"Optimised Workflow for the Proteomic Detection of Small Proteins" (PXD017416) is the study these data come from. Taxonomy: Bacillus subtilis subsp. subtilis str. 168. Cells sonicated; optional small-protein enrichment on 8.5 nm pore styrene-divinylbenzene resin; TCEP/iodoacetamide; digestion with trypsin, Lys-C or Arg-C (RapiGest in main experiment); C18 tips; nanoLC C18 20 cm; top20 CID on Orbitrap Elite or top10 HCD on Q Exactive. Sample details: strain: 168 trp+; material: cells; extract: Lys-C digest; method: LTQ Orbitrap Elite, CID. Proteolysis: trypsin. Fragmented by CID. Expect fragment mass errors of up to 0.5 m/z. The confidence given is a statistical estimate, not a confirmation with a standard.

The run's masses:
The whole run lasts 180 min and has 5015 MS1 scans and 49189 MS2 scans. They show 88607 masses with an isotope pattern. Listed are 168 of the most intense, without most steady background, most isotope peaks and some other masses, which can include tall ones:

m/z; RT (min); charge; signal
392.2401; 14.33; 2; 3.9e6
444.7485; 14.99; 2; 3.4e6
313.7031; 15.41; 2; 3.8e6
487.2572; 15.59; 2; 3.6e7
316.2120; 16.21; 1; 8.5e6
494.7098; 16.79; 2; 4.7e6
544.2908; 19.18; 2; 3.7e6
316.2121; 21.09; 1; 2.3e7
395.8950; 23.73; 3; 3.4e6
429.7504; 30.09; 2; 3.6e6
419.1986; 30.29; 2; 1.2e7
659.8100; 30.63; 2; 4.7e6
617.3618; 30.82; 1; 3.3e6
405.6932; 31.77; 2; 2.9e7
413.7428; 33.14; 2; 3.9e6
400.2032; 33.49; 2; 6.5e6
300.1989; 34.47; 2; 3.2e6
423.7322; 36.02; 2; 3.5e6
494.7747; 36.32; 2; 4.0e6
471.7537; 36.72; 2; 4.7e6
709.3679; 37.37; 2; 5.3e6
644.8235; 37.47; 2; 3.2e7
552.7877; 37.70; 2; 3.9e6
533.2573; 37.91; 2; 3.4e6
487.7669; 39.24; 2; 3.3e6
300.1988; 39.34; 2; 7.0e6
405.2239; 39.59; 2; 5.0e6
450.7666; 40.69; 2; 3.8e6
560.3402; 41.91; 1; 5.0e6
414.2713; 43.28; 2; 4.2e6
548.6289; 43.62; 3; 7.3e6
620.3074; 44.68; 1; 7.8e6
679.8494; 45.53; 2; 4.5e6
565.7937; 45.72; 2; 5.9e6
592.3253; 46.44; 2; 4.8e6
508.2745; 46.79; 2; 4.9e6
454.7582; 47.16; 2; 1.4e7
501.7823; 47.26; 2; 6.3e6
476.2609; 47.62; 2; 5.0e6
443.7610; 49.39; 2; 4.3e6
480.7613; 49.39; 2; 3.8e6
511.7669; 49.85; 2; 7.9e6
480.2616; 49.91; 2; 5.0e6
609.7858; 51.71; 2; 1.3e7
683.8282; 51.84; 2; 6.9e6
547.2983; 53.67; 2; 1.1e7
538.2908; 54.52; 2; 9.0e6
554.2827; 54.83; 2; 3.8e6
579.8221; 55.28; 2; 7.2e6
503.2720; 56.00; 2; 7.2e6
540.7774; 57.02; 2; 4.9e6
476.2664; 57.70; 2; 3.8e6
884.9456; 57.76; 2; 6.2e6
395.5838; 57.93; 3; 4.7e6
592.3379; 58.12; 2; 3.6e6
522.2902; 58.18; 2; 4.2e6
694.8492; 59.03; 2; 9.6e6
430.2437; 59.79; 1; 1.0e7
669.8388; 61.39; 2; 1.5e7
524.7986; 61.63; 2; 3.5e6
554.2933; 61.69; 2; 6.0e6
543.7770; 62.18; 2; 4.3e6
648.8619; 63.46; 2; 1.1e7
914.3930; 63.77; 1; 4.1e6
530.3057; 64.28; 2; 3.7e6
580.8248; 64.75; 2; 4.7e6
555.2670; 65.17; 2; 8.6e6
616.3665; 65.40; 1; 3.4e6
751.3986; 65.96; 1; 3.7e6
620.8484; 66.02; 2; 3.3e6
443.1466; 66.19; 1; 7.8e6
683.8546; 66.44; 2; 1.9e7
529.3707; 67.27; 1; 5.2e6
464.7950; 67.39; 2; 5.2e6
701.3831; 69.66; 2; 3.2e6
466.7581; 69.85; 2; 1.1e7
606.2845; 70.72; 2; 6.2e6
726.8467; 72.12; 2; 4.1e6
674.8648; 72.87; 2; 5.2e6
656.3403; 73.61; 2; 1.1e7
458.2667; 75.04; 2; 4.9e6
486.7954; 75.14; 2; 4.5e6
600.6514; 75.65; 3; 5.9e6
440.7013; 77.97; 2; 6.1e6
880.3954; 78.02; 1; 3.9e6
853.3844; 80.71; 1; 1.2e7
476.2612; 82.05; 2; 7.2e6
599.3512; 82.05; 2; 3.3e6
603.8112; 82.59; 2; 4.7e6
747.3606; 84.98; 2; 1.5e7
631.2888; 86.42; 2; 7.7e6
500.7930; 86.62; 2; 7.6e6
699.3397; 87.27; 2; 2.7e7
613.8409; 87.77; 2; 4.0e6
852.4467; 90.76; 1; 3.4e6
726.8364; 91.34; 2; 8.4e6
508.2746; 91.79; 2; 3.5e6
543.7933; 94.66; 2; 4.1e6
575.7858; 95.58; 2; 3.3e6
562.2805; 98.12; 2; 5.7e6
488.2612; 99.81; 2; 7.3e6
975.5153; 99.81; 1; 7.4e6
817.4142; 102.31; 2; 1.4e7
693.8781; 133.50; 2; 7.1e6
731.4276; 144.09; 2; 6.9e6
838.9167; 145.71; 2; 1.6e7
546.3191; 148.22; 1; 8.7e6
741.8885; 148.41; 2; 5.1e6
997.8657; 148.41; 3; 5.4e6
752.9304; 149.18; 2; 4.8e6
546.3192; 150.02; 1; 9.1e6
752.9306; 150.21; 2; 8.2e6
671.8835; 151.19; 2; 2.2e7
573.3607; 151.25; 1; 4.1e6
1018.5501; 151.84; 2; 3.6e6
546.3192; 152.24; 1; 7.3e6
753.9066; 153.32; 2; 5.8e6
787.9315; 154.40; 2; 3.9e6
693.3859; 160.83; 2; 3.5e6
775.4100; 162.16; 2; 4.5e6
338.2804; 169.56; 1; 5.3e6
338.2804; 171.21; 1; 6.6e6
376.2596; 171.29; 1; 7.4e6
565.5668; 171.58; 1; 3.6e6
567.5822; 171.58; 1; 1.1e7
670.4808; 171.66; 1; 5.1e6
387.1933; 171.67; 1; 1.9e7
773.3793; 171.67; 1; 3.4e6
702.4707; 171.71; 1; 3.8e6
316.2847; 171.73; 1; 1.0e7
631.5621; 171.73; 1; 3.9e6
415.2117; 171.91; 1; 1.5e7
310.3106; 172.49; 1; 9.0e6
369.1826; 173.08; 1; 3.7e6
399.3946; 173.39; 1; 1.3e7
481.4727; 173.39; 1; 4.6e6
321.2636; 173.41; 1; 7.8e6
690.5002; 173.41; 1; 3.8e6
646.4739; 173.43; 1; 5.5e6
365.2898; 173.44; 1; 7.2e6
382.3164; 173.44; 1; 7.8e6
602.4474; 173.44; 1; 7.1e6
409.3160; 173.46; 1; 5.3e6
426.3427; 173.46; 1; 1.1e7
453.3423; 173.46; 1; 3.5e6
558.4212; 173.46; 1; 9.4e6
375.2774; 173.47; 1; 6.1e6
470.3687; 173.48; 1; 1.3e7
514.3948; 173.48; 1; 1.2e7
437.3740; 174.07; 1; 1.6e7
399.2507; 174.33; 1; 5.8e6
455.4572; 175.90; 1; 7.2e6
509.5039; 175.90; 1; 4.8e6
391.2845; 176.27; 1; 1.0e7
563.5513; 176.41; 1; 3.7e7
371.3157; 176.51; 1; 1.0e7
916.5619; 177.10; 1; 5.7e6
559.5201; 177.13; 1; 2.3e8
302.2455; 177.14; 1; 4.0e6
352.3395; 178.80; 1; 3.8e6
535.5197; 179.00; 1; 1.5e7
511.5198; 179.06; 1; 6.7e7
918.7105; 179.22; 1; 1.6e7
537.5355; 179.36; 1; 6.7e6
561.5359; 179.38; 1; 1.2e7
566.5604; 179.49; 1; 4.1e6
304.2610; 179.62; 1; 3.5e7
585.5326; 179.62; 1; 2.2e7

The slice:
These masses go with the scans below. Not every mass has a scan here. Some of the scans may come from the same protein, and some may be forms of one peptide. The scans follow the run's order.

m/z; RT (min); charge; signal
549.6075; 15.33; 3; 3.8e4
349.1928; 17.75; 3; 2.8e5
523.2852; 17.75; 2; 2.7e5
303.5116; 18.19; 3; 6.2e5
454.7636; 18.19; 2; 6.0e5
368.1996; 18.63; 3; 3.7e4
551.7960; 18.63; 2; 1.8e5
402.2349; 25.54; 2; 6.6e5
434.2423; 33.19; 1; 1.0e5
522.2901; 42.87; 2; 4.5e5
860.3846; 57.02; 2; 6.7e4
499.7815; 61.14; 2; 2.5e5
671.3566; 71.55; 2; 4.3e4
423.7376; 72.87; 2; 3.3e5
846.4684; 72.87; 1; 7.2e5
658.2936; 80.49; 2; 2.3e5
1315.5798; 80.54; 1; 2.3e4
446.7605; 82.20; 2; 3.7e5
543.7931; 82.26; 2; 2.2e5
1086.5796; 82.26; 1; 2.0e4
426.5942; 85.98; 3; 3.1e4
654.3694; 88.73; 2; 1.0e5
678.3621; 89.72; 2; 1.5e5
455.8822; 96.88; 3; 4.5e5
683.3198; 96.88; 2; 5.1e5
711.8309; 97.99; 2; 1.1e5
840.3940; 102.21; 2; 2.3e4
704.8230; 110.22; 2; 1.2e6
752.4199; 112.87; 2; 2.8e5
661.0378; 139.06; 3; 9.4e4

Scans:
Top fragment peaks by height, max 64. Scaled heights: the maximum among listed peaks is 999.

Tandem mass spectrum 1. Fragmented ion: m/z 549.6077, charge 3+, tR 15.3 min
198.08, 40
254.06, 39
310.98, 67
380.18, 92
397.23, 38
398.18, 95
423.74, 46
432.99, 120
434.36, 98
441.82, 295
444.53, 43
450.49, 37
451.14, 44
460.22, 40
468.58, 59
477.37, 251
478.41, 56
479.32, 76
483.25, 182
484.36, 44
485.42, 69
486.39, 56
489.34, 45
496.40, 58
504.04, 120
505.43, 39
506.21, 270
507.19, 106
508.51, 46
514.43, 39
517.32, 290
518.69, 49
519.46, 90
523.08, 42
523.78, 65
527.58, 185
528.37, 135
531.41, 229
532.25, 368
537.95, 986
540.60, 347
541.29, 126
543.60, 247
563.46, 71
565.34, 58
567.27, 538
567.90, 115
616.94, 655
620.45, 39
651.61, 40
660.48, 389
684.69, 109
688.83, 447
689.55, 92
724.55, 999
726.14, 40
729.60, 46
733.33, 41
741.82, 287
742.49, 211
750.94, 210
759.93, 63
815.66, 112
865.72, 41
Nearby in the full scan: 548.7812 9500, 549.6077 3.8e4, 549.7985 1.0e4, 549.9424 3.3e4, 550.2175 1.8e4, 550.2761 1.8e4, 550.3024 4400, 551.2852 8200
Annotation: y(4)+ (504.04) | y(9)++ (523.78) | y(10)++ +S (567.27) | y(11)++ +V (616.94) | y(12)++ +S (660.48) | y(13)++ +G (688.83) | y(14)++ +A (724.55) | y(15)++ +A (759.93) | b(6)+ (514.43) | b(9)++ +SAS (380.18) | b(5)-H2O+ (397.23) | b(5)-NH3+ (398.18) | b(15)-H2O++ (741.82) | b(15)++ or y(15)-H2O++ (750.94) | precursor-H2O+++ (543.60)
Call: QAAGSVSASVRENQDK
Chance of being right: 0.99
From: UPF0478 protein YtxG (ytxG, P40779)

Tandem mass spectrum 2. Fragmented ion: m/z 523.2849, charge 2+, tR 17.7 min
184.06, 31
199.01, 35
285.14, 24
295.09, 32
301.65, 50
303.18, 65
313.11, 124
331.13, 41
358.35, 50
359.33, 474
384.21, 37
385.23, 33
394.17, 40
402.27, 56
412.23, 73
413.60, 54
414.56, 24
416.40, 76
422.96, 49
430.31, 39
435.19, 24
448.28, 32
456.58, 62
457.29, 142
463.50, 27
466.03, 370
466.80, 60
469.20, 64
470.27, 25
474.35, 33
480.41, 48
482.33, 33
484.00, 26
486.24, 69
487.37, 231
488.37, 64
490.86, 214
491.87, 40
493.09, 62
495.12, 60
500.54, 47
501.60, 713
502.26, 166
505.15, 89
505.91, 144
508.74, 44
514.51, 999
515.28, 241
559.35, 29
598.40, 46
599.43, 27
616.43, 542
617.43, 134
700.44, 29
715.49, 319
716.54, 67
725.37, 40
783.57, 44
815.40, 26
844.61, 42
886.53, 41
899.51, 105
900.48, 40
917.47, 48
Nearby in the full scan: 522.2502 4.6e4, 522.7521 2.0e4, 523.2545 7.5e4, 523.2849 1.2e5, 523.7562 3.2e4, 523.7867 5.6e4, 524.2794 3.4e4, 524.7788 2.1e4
Annotation: y(3)+ +LRK (416.40) | y(4)+ +A (487.37) | y(5)+ +E (616.43) | y(6)+ +V (715.49) | y(7)+ +E (844.61) | b(4)+ (331.13) | b(5)+ +V (430.31) | b(6)+ +E (559.35) | b(9)+ +ALR (899.51) | y(5)-H2O+ (598.40) | y(8)-H2O++ (457.29) | b(3)-H2O+ (184.06) | b(4)-H2O+ (313.11) | b(5)-H2O+ (412.23) | b(8)-H2O+ (725.37) | a(5)+ (402.27) | precursor-H2O++ (514.51) | y(4)+ 13C (488.37) | y(5)+ 13C (617.43) | y(6)+ 13C (716.54) | b(9)+ 13C (900.48)
Call: GGSEVEALRK
Chance of being right: 0.99
From: Small ribosomal subunit protein uS3 (rpsC, P21465)

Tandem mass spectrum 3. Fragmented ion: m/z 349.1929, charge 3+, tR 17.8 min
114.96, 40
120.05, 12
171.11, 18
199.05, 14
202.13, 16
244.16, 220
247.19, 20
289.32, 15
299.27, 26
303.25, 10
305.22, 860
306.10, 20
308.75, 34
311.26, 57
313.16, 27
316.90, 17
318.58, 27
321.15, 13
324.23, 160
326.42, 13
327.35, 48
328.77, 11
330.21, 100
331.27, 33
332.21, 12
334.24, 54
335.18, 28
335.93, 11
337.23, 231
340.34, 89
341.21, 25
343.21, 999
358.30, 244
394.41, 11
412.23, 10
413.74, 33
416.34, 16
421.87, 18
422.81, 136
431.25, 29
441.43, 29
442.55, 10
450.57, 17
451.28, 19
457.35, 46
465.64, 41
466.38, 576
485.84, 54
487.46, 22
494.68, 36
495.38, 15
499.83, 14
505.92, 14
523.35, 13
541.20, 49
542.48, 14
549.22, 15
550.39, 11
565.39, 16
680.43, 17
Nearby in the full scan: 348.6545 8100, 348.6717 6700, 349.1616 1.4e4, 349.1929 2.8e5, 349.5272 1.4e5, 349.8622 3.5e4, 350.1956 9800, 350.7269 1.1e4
Annotation: y(4)+ (487.46) | y(4)++ (244.16) | y(5)++ +E (308.75) | y(6)++ +V (358.30) | y(7)++ +E (422.81) | y(8)++ +S (466.38) | y(9)++ +G (494.68) | y(9)+++ (330.21) | b(2)+ +GG (114.96) | y(9)-H2O+++ (324.23) | b(4)-H2O+ (313.16) | b(6)-H2O+ (541.20) | precursor-H2O+++ (343.21)
Call: GGSEVEALRK
Chance of being right: 0.99
From: Small ribosomal subunit protein uS3 (rpsC, P21465)

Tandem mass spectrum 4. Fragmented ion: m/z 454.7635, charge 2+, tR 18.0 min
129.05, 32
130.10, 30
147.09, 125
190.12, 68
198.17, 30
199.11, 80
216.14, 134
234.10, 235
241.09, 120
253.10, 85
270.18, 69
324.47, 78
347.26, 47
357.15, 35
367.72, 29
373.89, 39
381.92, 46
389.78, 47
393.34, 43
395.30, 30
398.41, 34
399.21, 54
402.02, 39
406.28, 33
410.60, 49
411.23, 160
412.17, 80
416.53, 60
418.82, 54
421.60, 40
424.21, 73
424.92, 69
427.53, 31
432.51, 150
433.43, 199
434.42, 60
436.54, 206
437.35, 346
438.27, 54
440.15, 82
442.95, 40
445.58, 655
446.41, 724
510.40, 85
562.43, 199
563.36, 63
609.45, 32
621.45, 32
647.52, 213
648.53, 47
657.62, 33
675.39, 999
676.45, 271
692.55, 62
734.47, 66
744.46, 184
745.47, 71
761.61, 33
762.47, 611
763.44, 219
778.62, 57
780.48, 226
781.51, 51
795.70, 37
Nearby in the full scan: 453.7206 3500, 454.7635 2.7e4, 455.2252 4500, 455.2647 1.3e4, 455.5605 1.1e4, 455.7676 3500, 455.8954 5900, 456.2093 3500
Annotation: y(1)+ +K (147.09) | y(2)+ +S (234.10) | y(3)+ +I (347.26) | y(4)+ +Y (510.40) | b(2)+ +IR (270.18) | b(3)+ +E (399.21) | b(4)+ +Y (562.43) | b(5)+ +I (675.39) | b(6)+ +S (762.47) | y(2)-H2O+ (216.14) | b(2)-NH3+ (253.10) | b(6)-H2O+ (744.46) | precursor-H2O++ (445.58) | b(4)+ 13C (563.36) | b(5)+ 13C (676.45) | b(6)+ 13C (763.44)
Call: IREYISK
Chance of being right: 0.99
From: Small ribosomal subunit protein uS3 (rpsC, P21465)

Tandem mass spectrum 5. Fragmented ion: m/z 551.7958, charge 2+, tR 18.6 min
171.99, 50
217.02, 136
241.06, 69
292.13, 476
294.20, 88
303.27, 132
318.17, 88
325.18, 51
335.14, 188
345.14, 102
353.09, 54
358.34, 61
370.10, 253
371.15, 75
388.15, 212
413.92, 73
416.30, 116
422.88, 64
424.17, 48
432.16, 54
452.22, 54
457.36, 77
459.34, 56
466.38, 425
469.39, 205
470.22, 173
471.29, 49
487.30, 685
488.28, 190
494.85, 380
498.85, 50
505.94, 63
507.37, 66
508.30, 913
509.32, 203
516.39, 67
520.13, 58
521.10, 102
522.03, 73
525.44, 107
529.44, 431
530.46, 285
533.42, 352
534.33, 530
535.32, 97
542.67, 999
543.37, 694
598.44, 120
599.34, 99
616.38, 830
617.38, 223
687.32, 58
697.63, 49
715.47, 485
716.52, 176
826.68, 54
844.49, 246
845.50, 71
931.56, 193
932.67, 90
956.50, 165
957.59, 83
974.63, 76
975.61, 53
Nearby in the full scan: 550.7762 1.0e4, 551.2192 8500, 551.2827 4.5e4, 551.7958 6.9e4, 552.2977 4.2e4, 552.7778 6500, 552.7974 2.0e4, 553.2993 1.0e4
Compared with scan 3, the neutral mass is about 57.02 Da heavier. Recurring here: scan 3's y(4)+, y(6)++, y(7)++, y(8)++ and y(9)++. Shifted by that mass: that scan's b(2)+ to 171.99.
Annotation: y(2)+ +RK (303.27) | y(3)+ +L (416.30) | y(4)+ +A (487.30) | y(5)+ +E (616.38) | y(6)+ +V (715.47) | y(6)++ (358.34) | y(7)+ +E (844.49) | y(7)++ (422.88) | y(8)+ +S (931.56) | y(8)++ (466.38) | y(9)++ +G (494.85) | b(2)+ +[Carbamidomethyl]-GG (171.99) | b(4)+ +SE (388.15) | b(7)+ +VEA (687.32) | b(9)+ +LR (956.50) | y(4)-H2O+ (469.39) | b(3)-H2O+ (241.06) | b(4)-H2O+ (370.10) | precursor-H2O++ (542.67) | y(4)+ 13C (488.28) | y(5)+ 13C (617.38) | y(6)+ 13C (716.52) | y(7)+ 13C (845.50) | y(8)+ 13C (932.67) | b(9)+ 13C (957.59)
Call: [Carbamidomethyl]-GGSEVEALRK
Chance of being right: 0.90
From: Small ribosomal subunit protein uS3 (rpsC, P21465)

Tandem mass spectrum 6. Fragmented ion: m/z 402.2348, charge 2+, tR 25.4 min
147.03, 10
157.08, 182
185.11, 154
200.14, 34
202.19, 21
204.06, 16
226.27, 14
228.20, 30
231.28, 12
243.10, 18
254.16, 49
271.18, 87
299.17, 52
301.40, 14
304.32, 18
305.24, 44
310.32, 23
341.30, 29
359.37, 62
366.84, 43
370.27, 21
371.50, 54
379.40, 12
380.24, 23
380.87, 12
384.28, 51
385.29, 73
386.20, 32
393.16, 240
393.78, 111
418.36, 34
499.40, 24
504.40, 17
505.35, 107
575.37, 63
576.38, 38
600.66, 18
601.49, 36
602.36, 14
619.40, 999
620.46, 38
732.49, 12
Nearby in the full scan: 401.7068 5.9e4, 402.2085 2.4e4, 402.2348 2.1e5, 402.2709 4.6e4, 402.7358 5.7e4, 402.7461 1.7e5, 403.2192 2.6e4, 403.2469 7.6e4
Annotation: y(3)+ +TGK (305.24) | y(4)+ +L (418.36) | y(5)+ +S (505.35) | y(6)+ +N (619.40) | y(6)++ (310.32) | y(7)++ +L (366.84) | b(2)+ +AL (185.11) | b(3)+ +N (299.17) | b(4)+ +S (386.20) | b(5)+ +L (499.40) | a(2)+ (157.08) | a(3)+ (271.18) | precursor-H2O++ (393.16) | y(6)+ 13C (620.46)
Call: ALNSLTGK
Chance of being right: 0.99
From: Small ribosomal subunit protein uS3 (rpsC, P21465)

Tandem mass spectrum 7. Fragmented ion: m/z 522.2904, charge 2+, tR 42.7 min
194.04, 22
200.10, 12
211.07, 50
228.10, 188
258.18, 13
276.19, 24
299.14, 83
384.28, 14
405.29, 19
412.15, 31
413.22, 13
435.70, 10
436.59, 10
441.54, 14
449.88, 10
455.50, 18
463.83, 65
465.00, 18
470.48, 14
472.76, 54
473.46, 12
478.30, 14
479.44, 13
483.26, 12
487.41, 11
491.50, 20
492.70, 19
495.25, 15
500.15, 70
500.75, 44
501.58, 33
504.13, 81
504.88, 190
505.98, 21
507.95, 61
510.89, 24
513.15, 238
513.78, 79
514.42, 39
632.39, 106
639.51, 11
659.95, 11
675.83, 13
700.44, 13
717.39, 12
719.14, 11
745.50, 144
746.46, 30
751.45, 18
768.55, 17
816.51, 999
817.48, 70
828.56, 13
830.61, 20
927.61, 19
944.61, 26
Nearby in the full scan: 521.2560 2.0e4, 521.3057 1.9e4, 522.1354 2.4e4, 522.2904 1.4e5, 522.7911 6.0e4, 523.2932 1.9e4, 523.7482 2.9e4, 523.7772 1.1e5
Annotation: y(2)+ +EK (276.19) | y(5)+ +NIE (632.39) | y(6)+ +L (745.50) | y(7)+ +A (816.51) | y(8)+ +Q (944.61) | y(8)++ (472.76) | b(2)+ +VQ (228.10) | b(3)+ +A (299.14) | b(4)+ +L (412.15) | y(8)-H2O++ (463.83) | b(2)-NH3+ (211.07) | precursor-H2O++ (513.15) | y(6)+ 13C (746.46) | y(7)+ 13C (817.48)
Call: VQALNIEEK
Chance of being right: 0.99
From: SPbeta prophage-derived disulfide bond formation protein A (bdbA, P68569)

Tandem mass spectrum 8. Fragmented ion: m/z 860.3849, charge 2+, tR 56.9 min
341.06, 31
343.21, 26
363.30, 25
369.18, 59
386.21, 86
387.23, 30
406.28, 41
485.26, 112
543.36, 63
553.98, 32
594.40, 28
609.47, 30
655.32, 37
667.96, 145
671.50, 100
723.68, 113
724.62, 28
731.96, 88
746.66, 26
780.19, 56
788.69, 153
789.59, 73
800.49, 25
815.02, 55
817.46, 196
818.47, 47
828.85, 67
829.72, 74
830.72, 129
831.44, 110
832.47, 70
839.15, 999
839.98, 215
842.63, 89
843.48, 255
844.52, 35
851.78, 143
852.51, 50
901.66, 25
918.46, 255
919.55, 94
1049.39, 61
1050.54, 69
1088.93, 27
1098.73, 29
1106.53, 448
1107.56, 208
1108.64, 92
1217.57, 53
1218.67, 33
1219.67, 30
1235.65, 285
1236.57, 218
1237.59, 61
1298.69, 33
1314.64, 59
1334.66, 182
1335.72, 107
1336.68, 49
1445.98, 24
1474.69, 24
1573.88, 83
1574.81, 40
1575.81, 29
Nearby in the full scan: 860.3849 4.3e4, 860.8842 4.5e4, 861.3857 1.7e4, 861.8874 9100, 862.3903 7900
Annotation: y(3)+ +C[Carbamidomethyl]VK (406.28) | y(4)+ +H (543.36) | y(6)+ +C[Carbamidomethyl]Q (831.44) | y(7)+ +S (918.46) | y(9)+ +GM (1106.53) | y(9)++ (553.98) | y(10)+ +E (1235.65) | y(11)+ +V (1334.66) | y(11)++ (667.96) | y(12)++ +Q (731.96) | y(13)++ +L (788.69) | b(3)+ +[Carbamyl]-TLQ (386.21) | b(4)+ +V (485.26) | b(11)+ (1314.64) | b(12)+ +C[Carbamidomethyl] (1474.69) | b(13)+ +V (1573.88) | y(10)-H2O+ (1217.57) | b(3)-NH3+ (369.18) | y(5)+ or b(6)+ (671.50) | precursor-H2O++ (851.78) | b(3)+ 13C (387.23) | y(6)+ 13C (832.47) | y(7)+ 13C (919.55) | y(9)+ 13C (1107.56) | y(10)+ 13C (1236.57) | y(11)+ 13C (1335.72) | b(13)+ 13C (1574.81)
Call: [Carbamyl]-TLQVEGMSC[Carbamidomethyl]QHC[Carbamidomethyl]VK
Chance of being right: 0.85
From: Copper chaperone CopZ (copZ, O32221)

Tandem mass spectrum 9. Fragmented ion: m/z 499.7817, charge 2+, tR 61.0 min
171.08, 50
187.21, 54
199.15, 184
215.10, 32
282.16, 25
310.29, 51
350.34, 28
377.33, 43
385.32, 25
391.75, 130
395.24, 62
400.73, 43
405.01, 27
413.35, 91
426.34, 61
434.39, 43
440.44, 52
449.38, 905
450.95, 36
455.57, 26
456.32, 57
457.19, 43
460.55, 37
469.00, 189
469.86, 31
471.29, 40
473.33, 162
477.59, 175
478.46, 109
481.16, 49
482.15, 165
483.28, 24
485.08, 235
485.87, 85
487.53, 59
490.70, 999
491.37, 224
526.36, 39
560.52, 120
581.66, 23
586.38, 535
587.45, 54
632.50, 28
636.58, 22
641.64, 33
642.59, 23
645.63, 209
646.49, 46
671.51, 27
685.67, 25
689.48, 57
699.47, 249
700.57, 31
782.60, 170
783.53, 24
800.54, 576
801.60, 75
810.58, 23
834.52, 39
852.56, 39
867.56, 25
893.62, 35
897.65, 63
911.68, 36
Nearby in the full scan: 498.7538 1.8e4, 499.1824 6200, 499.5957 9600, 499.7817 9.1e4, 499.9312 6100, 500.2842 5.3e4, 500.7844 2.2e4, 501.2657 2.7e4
Annotation: y(2)+ +YK (310.29) | y(3)+ +Y (473.33) | y(4)+ +L (586.38) | y(5)+ +I (699.47) | y(6)+ +T (800.54) | y(7)+ +P (897.65) | y(7)++ (449.38) | b(2)+ +TP (199.15) | b(4)+ +TI (413.35) | b(5)+ +L (526.36) | b(6)+ +Y (689.48) | b(7)+ +Y (852.56) | y(3)-NH3+ (456.32) | y(6)-H2O+ (782.60) | b(3)-H2O+ (282.16) | b(4)-H2O+ (395.24) | b(6)-H2O+ (671.51) | b(7)-H2O+ (834.52) | a(4)+ (385.32) | precursor-H2O++ (490.70) | y(4)+ 13C (587.45) | y(5)+ 13C (700.57) | y(6)+ 13C (801.60)
Call: TPTILYYK
Chance of being right: 0.99
From: SPbeta prophage-derived disulfide bond formation protein A (bdbA, P68569)

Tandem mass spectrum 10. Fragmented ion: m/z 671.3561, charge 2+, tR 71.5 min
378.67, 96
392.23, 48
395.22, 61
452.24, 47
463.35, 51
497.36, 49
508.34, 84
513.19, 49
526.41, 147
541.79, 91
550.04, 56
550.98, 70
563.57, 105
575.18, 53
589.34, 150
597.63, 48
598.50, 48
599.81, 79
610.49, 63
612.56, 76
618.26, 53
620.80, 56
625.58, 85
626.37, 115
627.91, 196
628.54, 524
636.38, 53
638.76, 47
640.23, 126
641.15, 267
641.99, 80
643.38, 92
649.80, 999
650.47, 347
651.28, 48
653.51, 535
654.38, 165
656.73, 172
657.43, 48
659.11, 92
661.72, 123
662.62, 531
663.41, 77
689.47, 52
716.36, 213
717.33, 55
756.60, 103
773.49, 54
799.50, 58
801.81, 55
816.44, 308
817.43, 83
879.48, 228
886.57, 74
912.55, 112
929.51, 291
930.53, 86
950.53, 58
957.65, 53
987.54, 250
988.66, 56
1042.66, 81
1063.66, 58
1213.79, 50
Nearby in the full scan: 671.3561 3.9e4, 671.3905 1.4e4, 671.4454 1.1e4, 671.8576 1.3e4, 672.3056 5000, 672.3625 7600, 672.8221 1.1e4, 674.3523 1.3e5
Compared with scan 9, the neutral mass is about 343.15 Da heavier. Shared peaks include scan 9's b(5)+ and b(6)+. Moved by the same mass: scan 9's y(2)+ to 653.51 (y(5)+ here), y(3)+ to 816.44 (y(6)+ here), y(4)+ to 929.51 (y(7)+ here), y(5)+ to 1042.66 (y(8)+ here).
Annotation: y(5)+ (653.51) | y(6)+ +Y (816.44) | y(7)+ +L (929.51) | y(8)+ +I (1042.66) | b(5)+ (526.41) | b(6)+ +Y (689.47) | y(5)-NH3+ (636.38) | y(6)-NH3+ (799.50) | y(7)-NH3+ (912.55) | y(9)-H2O++ (563.57) | b(4)-H2O+ (395.22) | b(5)-H2O+ (508.34) | precursor-H2O++ (662.62) | y(5)+ 13C (654.38) | y(6)+ 13C (817.43) | y(7)+ 13C (930.53)
Call: TPTILYYK[Carbamyl]DGK
Chance of being right: 0.75
Runners-up: TPTILYYKDGK[Carbamyl] (confidence 0.10)
These differ only in where the modification sits.
From: SPbeta prophage-derived disulfide bond formation protein A (bdbA, P68569)

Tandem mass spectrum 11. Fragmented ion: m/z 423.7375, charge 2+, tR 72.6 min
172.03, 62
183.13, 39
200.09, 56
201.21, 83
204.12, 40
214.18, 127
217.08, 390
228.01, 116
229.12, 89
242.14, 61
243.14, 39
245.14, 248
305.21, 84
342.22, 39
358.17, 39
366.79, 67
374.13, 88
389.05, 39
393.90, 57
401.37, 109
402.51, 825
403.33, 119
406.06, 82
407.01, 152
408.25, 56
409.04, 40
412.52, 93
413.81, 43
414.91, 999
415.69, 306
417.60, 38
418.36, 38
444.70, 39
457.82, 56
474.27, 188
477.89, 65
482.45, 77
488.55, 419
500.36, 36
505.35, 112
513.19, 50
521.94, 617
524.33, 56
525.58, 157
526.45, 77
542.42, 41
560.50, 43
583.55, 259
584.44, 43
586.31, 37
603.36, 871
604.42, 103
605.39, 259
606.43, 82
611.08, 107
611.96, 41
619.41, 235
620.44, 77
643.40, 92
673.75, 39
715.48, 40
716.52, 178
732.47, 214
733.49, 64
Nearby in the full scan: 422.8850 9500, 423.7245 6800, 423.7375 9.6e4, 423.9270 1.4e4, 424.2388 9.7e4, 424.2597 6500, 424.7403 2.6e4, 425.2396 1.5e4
Compared with scan 6, this peptide measures about 43.01 Da heavier. Recurring here: scan 6's y(3)+, y(4)+, y(5)+, y(6)+ and y(7)++. Shifted by that mass: scan 6's b(3)+ to 342.22, b(5)+ to 542.42.
Annotation: y(2)+ +GK (204.12) | y(3)+ +T (305.21) | y(4)+ +L (418.36) | y(5)+ +S (505.35) | y(6)+ +N (619.41) | y(7)+ +L (732.47) | y(7)++ (366.79) | b(3)+ +[Carbamyl]-ALN (342.22) | b(5)+ +SL (542.42) | b(6)+ +T (643.40) | y(7)-NH3+ (715.48) | b(5)-H2O+ (524.33) | a(2)+ (200.09) | precursor-H2O++ (414.91) | y(6)+ 13C (620.44) | y(7)+ 13C (733.49)
Call: [Carbamyl]-ALNSLTGK
Chance of being right: 0.85
From: Small ribosomal subunit protein uS3 (rpsC, P21465)

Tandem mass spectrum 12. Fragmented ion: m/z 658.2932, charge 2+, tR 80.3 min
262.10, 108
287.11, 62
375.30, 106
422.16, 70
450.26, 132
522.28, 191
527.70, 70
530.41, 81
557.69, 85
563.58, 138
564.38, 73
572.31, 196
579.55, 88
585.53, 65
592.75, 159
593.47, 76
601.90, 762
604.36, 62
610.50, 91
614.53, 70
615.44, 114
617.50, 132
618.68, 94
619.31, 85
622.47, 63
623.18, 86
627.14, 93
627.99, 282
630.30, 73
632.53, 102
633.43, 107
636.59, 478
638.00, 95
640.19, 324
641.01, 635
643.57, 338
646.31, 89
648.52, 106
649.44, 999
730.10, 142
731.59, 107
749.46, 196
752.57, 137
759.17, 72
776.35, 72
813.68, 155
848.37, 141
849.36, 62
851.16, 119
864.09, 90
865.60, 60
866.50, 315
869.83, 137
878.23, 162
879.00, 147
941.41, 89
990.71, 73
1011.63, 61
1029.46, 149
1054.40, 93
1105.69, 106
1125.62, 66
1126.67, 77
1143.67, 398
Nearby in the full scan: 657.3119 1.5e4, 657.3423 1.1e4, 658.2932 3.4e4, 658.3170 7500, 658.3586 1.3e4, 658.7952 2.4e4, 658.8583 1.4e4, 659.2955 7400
Annotation: y(2)+ +DK (262.10) | y(3)+ +L (375.30) | y(4)+ +F (522.28) | y(6)+ +TE (752.57) | y(7)+ +N (866.50) | y(8)+ +Y (1029.46) | y(9)+ +N (1143.67) | y(9)++ (572.31) | b(2)+ +[Carbamyl]-EN (287.11) | b(3)+ +Y (450.26) | b(7)+ (941.41) | b(8)+ +L (1054.40) | y(5)-H2O+ (633.43) | y(8)-H2O+ (1011.63) | y(9)-H2O+ (1125.62) | y(9)-NH3+ (1126.67) | b(6)-H2O+ (776.35) | a(3)+ (422.16) | precursor-H2O++ (649.44)
Call: [Carbamyl]-ENYNTEFLDK
Chance of being right: 0.90
From: SPbeta prophage-derived disulfide bond formation protein A (bdbA, P68569)

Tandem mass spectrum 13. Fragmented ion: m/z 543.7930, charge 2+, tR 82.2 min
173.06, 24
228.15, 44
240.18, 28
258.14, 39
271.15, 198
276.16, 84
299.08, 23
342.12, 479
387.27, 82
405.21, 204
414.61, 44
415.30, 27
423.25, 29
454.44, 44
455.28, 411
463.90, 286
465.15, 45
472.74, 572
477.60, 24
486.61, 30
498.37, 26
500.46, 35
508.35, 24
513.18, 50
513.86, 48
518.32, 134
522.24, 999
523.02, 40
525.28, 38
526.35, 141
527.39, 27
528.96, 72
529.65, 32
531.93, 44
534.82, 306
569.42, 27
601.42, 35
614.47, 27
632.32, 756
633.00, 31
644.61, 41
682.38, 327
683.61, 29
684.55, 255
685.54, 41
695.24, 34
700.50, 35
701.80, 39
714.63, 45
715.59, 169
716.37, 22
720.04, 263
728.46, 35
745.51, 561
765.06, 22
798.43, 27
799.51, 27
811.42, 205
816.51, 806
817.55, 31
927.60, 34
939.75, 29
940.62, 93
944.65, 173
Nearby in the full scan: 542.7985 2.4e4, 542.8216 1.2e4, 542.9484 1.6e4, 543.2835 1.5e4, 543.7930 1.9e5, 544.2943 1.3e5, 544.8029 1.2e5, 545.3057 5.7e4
Against scan 7, the neutral mass is about 43.01 Da heavier. The peaks in common include that scan's y(2)+, y(5)+, y(6)+, y(7)+, y(8)+ and y(8)++. Moved by the same mass: that scan's b(2)+ to 271.15, b(3)+ to 342.12, b(4)+ to 455.28.
Annotation: y(2)+ +EK (276.16) | y(3)+ +E (405.21) | y(4)+ +I (518.32) | y(5)+ +N (632.32) | y(6)+ +L (745.51) | y(7)+ +A (816.51) | y(8)+ +Q (944.65) | y(8)++ (472.74) | b(2)+ +[Carbamyl]-VQ (271.15) | b(3)+ +A (342.12) | b(4)+ +L (455.28) | b(5)+ +N (569.42) | b(6)+ +I (682.38) | b(7)+ +E (811.42) | b(8)+ +E (940.62) | y(2)-H2O+ (258.14) | y(3)-H2O+ (387.27) | y(6)-NH3+ (728.46) | y(7)-H2O+ (798.43) | y(7)-NH3+ (799.51) | y(8)-H2O++ (463.90) | precursor-H2O++ (534.82) | y(7)+ 13C (817.55)
Call: [Carbamyl]-VQALNIEEK
Chance of being right: 0.90
From: SPbeta prophage-derived disulfide bond formation protein A (bdbA, P68569)

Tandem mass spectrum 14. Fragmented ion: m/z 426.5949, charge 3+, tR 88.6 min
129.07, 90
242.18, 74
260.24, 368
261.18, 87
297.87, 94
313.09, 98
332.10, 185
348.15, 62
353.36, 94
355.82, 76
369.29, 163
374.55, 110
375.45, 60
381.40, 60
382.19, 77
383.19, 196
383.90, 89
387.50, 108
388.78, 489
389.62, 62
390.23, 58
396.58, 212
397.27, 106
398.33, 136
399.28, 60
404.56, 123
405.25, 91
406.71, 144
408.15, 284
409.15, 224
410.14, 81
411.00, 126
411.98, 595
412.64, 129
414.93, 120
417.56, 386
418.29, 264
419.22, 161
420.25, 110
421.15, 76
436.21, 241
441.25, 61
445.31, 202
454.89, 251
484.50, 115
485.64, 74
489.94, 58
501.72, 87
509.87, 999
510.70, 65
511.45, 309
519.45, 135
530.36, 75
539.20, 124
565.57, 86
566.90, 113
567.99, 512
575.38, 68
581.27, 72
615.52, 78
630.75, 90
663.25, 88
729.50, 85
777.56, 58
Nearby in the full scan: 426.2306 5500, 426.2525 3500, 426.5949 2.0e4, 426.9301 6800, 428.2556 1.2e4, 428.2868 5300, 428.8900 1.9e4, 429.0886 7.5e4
Annotation: y(2)+ +IK (260.24) | y(5)+ +ILE (615.52) | y(6)+ +N (729.50) | b(3)+ +[Carbamyl]-RVH (436.21) | b(5)+ +IN (663.25) | b(5)++ (332.10) | b(6)++ +I (388.78) | b(7)++ +L (445.31) | b(8)++ +E (509.87) | y(1)-H2O+ (129.07) | y(2)-H2O+ (242.18) | b(3)-H2O+ (418.29) | a(3)+ (408.15)
Call: [Carbamyl]-RVHINILEIK
Chance of being right: 0.80
From: Small ribosomal subunit protein uS3 (rpsC, P21465), if the peptide is right

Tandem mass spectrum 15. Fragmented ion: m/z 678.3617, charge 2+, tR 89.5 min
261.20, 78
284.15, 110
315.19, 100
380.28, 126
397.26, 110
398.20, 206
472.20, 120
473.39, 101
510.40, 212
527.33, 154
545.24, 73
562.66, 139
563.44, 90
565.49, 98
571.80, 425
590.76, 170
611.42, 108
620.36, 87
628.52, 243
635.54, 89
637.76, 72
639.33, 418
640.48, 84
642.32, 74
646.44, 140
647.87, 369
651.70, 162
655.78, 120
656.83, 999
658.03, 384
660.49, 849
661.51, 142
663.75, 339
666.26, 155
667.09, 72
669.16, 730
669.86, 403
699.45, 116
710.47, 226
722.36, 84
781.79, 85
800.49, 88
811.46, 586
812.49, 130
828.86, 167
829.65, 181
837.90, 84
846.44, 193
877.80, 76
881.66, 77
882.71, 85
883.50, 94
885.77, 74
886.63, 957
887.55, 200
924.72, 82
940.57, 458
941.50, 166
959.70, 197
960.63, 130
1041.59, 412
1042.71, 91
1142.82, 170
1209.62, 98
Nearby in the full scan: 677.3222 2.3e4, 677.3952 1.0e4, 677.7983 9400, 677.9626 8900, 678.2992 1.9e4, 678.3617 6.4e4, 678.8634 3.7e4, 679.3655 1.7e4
Annotation: y(2)+ +HK (284.15) | y(3)+ +L (397.26) | y(4)+ +L (510.40) | y(5)+ +E (639.33) | y(6)+ +A (710.47) | y(7)+ +T (811.46) | y(8)+ +E (940.57) | y(9)+ +T (1041.59) | y(10)++ +T (571.80) | y(11)++ +I (628.52) | b(3)+ +[Carbamyl]-GIT (315.19) | b(5)+ +TE (545.24) | b(6)+ +T (646.44) | b(8)+ +AE (846.44) | b(11)+ +LLH (1209.62) | y(3)-NH3+ (380.28) | b(4)-H2O+ (398.20) | b(5)-H2O+ (527.33) | b(7)-H2O+ (699.45) | precursor-H2O++ (669.16) | y(5)+ 13C (640.48) | y(7)+ 13C (812.49) | y(9)+ 13C (1042.71)
Call: [Carbamyl]-GITTETAELLHK
Chance of being right: 0.70
From: UPF0478 protein YtxG (ytxG, P40779), if the peptide is right

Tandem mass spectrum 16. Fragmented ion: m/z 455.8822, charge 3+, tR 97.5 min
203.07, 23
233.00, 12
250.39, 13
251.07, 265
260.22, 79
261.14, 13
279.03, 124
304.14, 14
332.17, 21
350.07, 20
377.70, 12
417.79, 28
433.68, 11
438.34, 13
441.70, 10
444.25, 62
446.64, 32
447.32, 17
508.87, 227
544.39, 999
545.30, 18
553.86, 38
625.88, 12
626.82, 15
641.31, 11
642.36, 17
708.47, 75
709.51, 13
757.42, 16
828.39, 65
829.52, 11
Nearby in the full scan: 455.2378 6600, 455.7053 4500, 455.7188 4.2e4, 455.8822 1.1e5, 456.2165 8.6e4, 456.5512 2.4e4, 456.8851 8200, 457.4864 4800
Annotation: y(2)+ +LK (260.22) | y(8)++ (508.87) | y(9)++ +A (544.39) | y(10)+++ +Y (417.79) | b(2)+ +DY (279.03) | b(9)++ (553.86) | b(3)-H2O+ (332.17) | a(2)+ (251.07)
Call: DYADFLHEDLK
Chance of being right: 0.99
From: Small ribosomal subunit protein uS3 (rpsC, P21465)

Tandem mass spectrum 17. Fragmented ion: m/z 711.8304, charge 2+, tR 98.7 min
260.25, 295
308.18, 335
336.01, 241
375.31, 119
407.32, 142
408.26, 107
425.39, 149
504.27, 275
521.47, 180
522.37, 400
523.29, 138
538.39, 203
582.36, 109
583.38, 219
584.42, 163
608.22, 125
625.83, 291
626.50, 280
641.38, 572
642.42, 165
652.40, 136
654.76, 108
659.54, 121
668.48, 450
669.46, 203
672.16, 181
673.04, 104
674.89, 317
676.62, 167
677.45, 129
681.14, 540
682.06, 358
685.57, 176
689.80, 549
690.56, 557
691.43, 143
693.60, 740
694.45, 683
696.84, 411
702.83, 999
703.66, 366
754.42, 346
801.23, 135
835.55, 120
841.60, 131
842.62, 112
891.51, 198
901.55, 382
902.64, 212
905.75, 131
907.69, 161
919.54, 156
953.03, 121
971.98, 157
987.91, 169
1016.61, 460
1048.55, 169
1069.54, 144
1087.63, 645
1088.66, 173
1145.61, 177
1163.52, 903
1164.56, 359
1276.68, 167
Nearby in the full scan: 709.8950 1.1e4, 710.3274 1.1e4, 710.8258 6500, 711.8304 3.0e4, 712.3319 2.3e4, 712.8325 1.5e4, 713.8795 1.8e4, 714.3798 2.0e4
Annotation: y(2)+ +LK (260.25) | y(3)+ +D (375.31) | y(4)+ +E (504.27) | y(5)+ +H (641.38) | y(6)+ +L (754.42) | y(7)+ +F (901.55) | y(8)+ +D (1016.61) | y(9)+ +A (1087.63) | y(10)++ +Y (625.83) | b(3)+ +[Carbamidomethyl]-DYA (407.32) | b(4)+ +D (522.37) | b(7)+ +FLH (919.54) | b(8)+ +E (1048.55) | b(9)+ +D (1163.52) | b(10)+ +L (1276.68) | y(9)-H2O+ (1069.54) | a(2)+ (308.18) | precursor-H2O++ (702.83) | b(4)+ 13C (523.29) | y(5)+ 13C (642.42) | y(7)+ 13C (902.64) | y(9)+ 13C (1088.66) | b(9)+ 13C (1164.56)
Call: [Carbamidomethyl]-DYADFLHEDLK
Chance of being right: 0.75
From: Small ribosomal subunit protein uS3 (rpsC, P21465), if the peptide is right

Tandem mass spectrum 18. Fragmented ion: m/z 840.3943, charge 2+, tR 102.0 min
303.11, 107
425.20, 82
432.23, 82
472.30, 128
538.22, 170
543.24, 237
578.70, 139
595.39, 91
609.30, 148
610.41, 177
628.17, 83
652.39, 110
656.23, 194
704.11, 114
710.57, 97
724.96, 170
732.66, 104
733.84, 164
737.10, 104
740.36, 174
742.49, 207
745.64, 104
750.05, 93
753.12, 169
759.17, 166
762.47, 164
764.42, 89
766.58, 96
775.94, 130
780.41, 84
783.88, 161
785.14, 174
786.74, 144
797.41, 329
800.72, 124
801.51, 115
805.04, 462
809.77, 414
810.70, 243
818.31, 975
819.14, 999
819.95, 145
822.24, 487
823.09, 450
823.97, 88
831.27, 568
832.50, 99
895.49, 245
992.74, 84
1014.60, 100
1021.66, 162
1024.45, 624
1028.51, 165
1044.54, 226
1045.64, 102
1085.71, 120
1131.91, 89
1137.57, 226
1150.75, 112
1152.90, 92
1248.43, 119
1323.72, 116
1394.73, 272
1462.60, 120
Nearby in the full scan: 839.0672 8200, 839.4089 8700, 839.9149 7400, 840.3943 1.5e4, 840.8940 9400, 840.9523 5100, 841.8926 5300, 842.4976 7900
Annotation: y(4)+ (432.23) | y(5)+ +Y (595.39) | y(6)+ +G (652.39) | y(7)+ +Q (780.41) | y(8)+ +D (895.49) | y(9)+ +E (1024.45) | y(10)+ +I (1137.57) | y(12)+ +DA (1323.72) | y(13)+ +A (1394.73) | b(4)+ (472.30) | b(5)+ +A (543.24) | b(6)+ +I (656.23) | b(9)+ +EDQ (1028.51) | b(11)+ +GY (1248.43) | b(13)+ +DV (1462.60) | y(7)-H2O+ (762.47) | precursor-H2O++ (831.27)
Call: [Carbamidomethyl]-DIADAIEDQGYDVAK
Chance of being right: 0.75
From: Copper chaperone CopZ (copZ, O32221), if the peptide is right

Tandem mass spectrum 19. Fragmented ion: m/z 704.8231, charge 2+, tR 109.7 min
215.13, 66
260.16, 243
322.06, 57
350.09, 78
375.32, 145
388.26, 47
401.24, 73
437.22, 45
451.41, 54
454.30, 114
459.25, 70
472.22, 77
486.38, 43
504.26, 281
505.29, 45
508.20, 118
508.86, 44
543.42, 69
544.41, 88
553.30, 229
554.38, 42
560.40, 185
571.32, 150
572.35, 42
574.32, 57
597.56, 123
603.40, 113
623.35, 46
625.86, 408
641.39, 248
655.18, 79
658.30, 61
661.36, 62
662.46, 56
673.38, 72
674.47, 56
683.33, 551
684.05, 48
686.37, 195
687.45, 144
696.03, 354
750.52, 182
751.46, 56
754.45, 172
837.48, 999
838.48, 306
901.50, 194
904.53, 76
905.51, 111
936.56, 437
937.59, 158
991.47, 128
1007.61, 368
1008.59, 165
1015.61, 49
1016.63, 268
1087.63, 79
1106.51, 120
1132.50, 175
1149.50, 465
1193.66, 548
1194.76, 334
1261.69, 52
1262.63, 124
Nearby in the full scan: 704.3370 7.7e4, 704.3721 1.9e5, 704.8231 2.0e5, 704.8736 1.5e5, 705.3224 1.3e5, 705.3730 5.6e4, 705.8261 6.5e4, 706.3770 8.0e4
Against scan 16, this peptide measures about 43.01 Da heavier. Shared peaks include that scan's y(2)+ and y(9)++. Shifted by that mass: that scan's b(2)+ to 322.06.
Annotation: y(2)+ +LK (260.16) | y(3)+ +D (375.32) | y(4)+ +E (504.26) | y(5)+ +H (641.39) | y(6)+ +L (754.45) | y(7)+ +F (901.50) | y(7)++ (451.41) | y(8)+ +D (1016.63) | y(9)+ +A (1087.63) | y(9)++ (544.41) | y(10)++ +Y (625.86) | b(2)+ +[Carbamyl]-DY (322.06) | b(4)+ +AD (508.20) | b(5)+ +F (655.18) | b(7)+ +LH (905.51) | b(9)+ +ED (1149.50) | b(10)+ +L (1262.63) | y(4)-H2O+ (486.38) | y(5)-H2O+ (623.35) | precursor-H2O++ (696.03) | y(4)+ 13C (505.29)
Call: [Carbamyl]-DYADFLHEDLK
Chance of being right: 0.75
From: Small ribosomal subunit protein uS3 (rpsC, P21465), if the peptide is right

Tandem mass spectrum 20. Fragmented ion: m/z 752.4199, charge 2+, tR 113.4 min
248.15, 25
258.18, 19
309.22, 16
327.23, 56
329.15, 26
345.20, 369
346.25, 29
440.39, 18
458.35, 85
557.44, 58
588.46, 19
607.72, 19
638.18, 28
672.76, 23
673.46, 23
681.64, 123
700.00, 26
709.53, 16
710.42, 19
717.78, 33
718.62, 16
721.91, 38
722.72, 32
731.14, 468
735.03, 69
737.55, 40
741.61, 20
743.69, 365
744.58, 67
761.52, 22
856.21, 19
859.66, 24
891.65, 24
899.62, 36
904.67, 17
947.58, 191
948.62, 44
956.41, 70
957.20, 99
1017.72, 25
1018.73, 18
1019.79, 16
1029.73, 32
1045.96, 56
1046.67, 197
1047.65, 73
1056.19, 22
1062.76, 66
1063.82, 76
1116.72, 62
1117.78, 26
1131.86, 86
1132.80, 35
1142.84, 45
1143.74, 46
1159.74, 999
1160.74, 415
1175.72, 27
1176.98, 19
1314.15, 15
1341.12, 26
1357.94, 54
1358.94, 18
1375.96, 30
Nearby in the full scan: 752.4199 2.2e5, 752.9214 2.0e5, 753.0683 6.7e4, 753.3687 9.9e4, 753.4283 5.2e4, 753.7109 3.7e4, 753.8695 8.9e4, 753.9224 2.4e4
Annotation: y(2)+ +TK (248.15) | y(3)+ +P (345.20) | y(4)+ +L (458.35) | y(5)+ +V (557.44) | y(8)+ +RGE (899.62) | y(9)+ +Y (1062.76) | y(10)+ +I (1175.72) | y(11)++ +W (681.64) | b(2)+ +[Carbamyl]-VW (329.15) | b(5)+ +IYR (761.52) | b(7)+ +GE (947.58) | b(8)+ +V (1046.67) | b(9)+ +L (1159.74) | b(11)+ +PT (1357.94) | y(3)-H2O+ (327.23) | b(8)-NH3+ (1029.73) | b(9)-NH3+ (1142.84) | a(9)+ (1131.86) | precursor-H2O++ (743.69) | b(7)+ 13C (948.62) | b(8)+ 13C (1047.65) | b(9)+ 13C (1160.74) | b(11)+ 13C (1358.94)
Call: [Carbamyl]-VWIYRGEVLPTK
Chance of being right: 0.90
From: Small ribosomal subunit protein uS3 (rpsC, P21465)

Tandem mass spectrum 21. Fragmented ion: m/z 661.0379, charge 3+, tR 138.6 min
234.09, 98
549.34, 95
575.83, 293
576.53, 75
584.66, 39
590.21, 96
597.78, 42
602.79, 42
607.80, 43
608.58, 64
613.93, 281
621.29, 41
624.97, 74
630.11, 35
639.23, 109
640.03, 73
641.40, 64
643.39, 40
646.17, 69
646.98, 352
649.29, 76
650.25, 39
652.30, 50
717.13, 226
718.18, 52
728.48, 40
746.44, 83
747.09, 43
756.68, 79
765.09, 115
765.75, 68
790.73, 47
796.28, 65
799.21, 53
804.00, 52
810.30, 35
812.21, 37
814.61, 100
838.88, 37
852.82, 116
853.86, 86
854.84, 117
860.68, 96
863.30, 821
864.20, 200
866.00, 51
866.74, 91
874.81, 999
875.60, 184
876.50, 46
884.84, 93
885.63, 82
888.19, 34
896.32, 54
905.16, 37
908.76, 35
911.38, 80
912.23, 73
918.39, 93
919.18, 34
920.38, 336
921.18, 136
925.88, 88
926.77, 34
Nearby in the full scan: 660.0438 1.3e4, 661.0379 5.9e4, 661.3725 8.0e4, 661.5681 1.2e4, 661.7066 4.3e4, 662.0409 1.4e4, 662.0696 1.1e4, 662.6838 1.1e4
Annotation: y(2)+ +SK (234.09) | y(4)+ +WE (549.34) | y(13)++ (765.09) | y(14)++ +V (814.61) | y(15)++ +P (863.30) | y(15)+++ (575.83) | y(16)++ +N (920.38) | y(16)+++ (613.93) | b(13)++ (717.13) | b(15)++ +WE (874.81) | b(16)++ +S (918.39)
Call: [Carbamyl]-VNPVGLRIGVIRDWESK
Chance of being right: 0.85
From: Small ribosomal subunit protein uS3 (rpsC, P21465)

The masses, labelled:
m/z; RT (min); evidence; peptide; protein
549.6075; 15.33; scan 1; QAAGSVSASVRENQDK; ytxG
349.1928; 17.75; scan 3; GGSEVEALRK; rpsC
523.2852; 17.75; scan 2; GGSEVEALRK; rpsC
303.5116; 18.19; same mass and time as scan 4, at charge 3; IREYISK; rpsC
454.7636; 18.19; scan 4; IREYISK; rpsC
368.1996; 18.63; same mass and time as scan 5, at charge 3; [Carbamidomethyl]-GGSEVEALRK; rpsC
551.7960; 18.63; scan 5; [Carbamidomethyl]-GGSEVEALRK; rpsC
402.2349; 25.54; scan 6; ALNSLTGK; rpsC
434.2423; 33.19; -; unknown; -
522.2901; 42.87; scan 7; VQALNIEEK; bdbA
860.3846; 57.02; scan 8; [Carbamyl]-TLQVEGMSC[Carbamidomethyl]QHC[Carbamidomethyl]VK; copZ
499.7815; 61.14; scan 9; TPTILYYK; bdbA
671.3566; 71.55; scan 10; TPTILYYK[Carbamyl]DGK (site uncertain); bdbA
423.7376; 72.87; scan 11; [Carbamyl]-ALNSLTGK; rpsC
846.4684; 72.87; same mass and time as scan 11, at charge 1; [Carbamyl]-ALNSLTGK; rpsC
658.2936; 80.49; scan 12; [Carbamyl]-ENYNTEFLDK; bdbA
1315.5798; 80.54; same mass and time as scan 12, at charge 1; [Carbamyl]-ENYNTEFLDK; bdbA
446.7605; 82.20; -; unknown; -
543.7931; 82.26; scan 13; [Carbamyl]-VQALNIEEK; bdbA
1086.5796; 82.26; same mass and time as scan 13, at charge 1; [Carbamyl]-VQALNIEEK; bdbA
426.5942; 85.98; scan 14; [Carbamyl]-RVHINILEIK (uncertain); rpsC, if the peptide is right
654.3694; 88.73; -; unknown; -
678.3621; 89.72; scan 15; [Carbamyl]-GITTETAELLHK (uncertain); ytxG, if the peptide is right
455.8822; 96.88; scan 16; DYADFLHEDLK; rpsC
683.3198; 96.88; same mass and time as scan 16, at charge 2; DYADFLHEDLK; rpsC
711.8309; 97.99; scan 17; [Carbamidomethyl]-DYADFLHEDLK (uncertain); rpsC, if the peptide is right
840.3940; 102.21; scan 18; [Carbamidomethyl]-DIADAIEDQGYDVAK (uncertain); copZ, if the peptide is right
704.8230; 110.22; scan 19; [Carbamyl]-DYADFLHEDLK (uncertain); rpsC, if the peptide is right
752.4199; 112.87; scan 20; [Carbamyl]-VWIYRGEVLPTK; rpsC
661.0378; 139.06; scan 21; [Carbamyl]-VNPVGLRIGVIRDWESK; rpsC

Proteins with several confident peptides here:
- Scans 2, 3, 4, 5, 6, 11, 16, 20 and 21: 6 peptides of Small ribosomal subunit protein uS3 (rpsC, P21465). These scans cover residues 5-21, 27-44, 79-96 and 199-210 of its 218 residues. Scans 14, 17 and 19 may belong here too.
- Scans 7, 9, 10, 12 and 13: 4 peptides of SPbeta prophage-derived disulfide bond formation protein A (bdbA, P68569). These scans cover residues 79-97 and 103-113 of its 137 residues.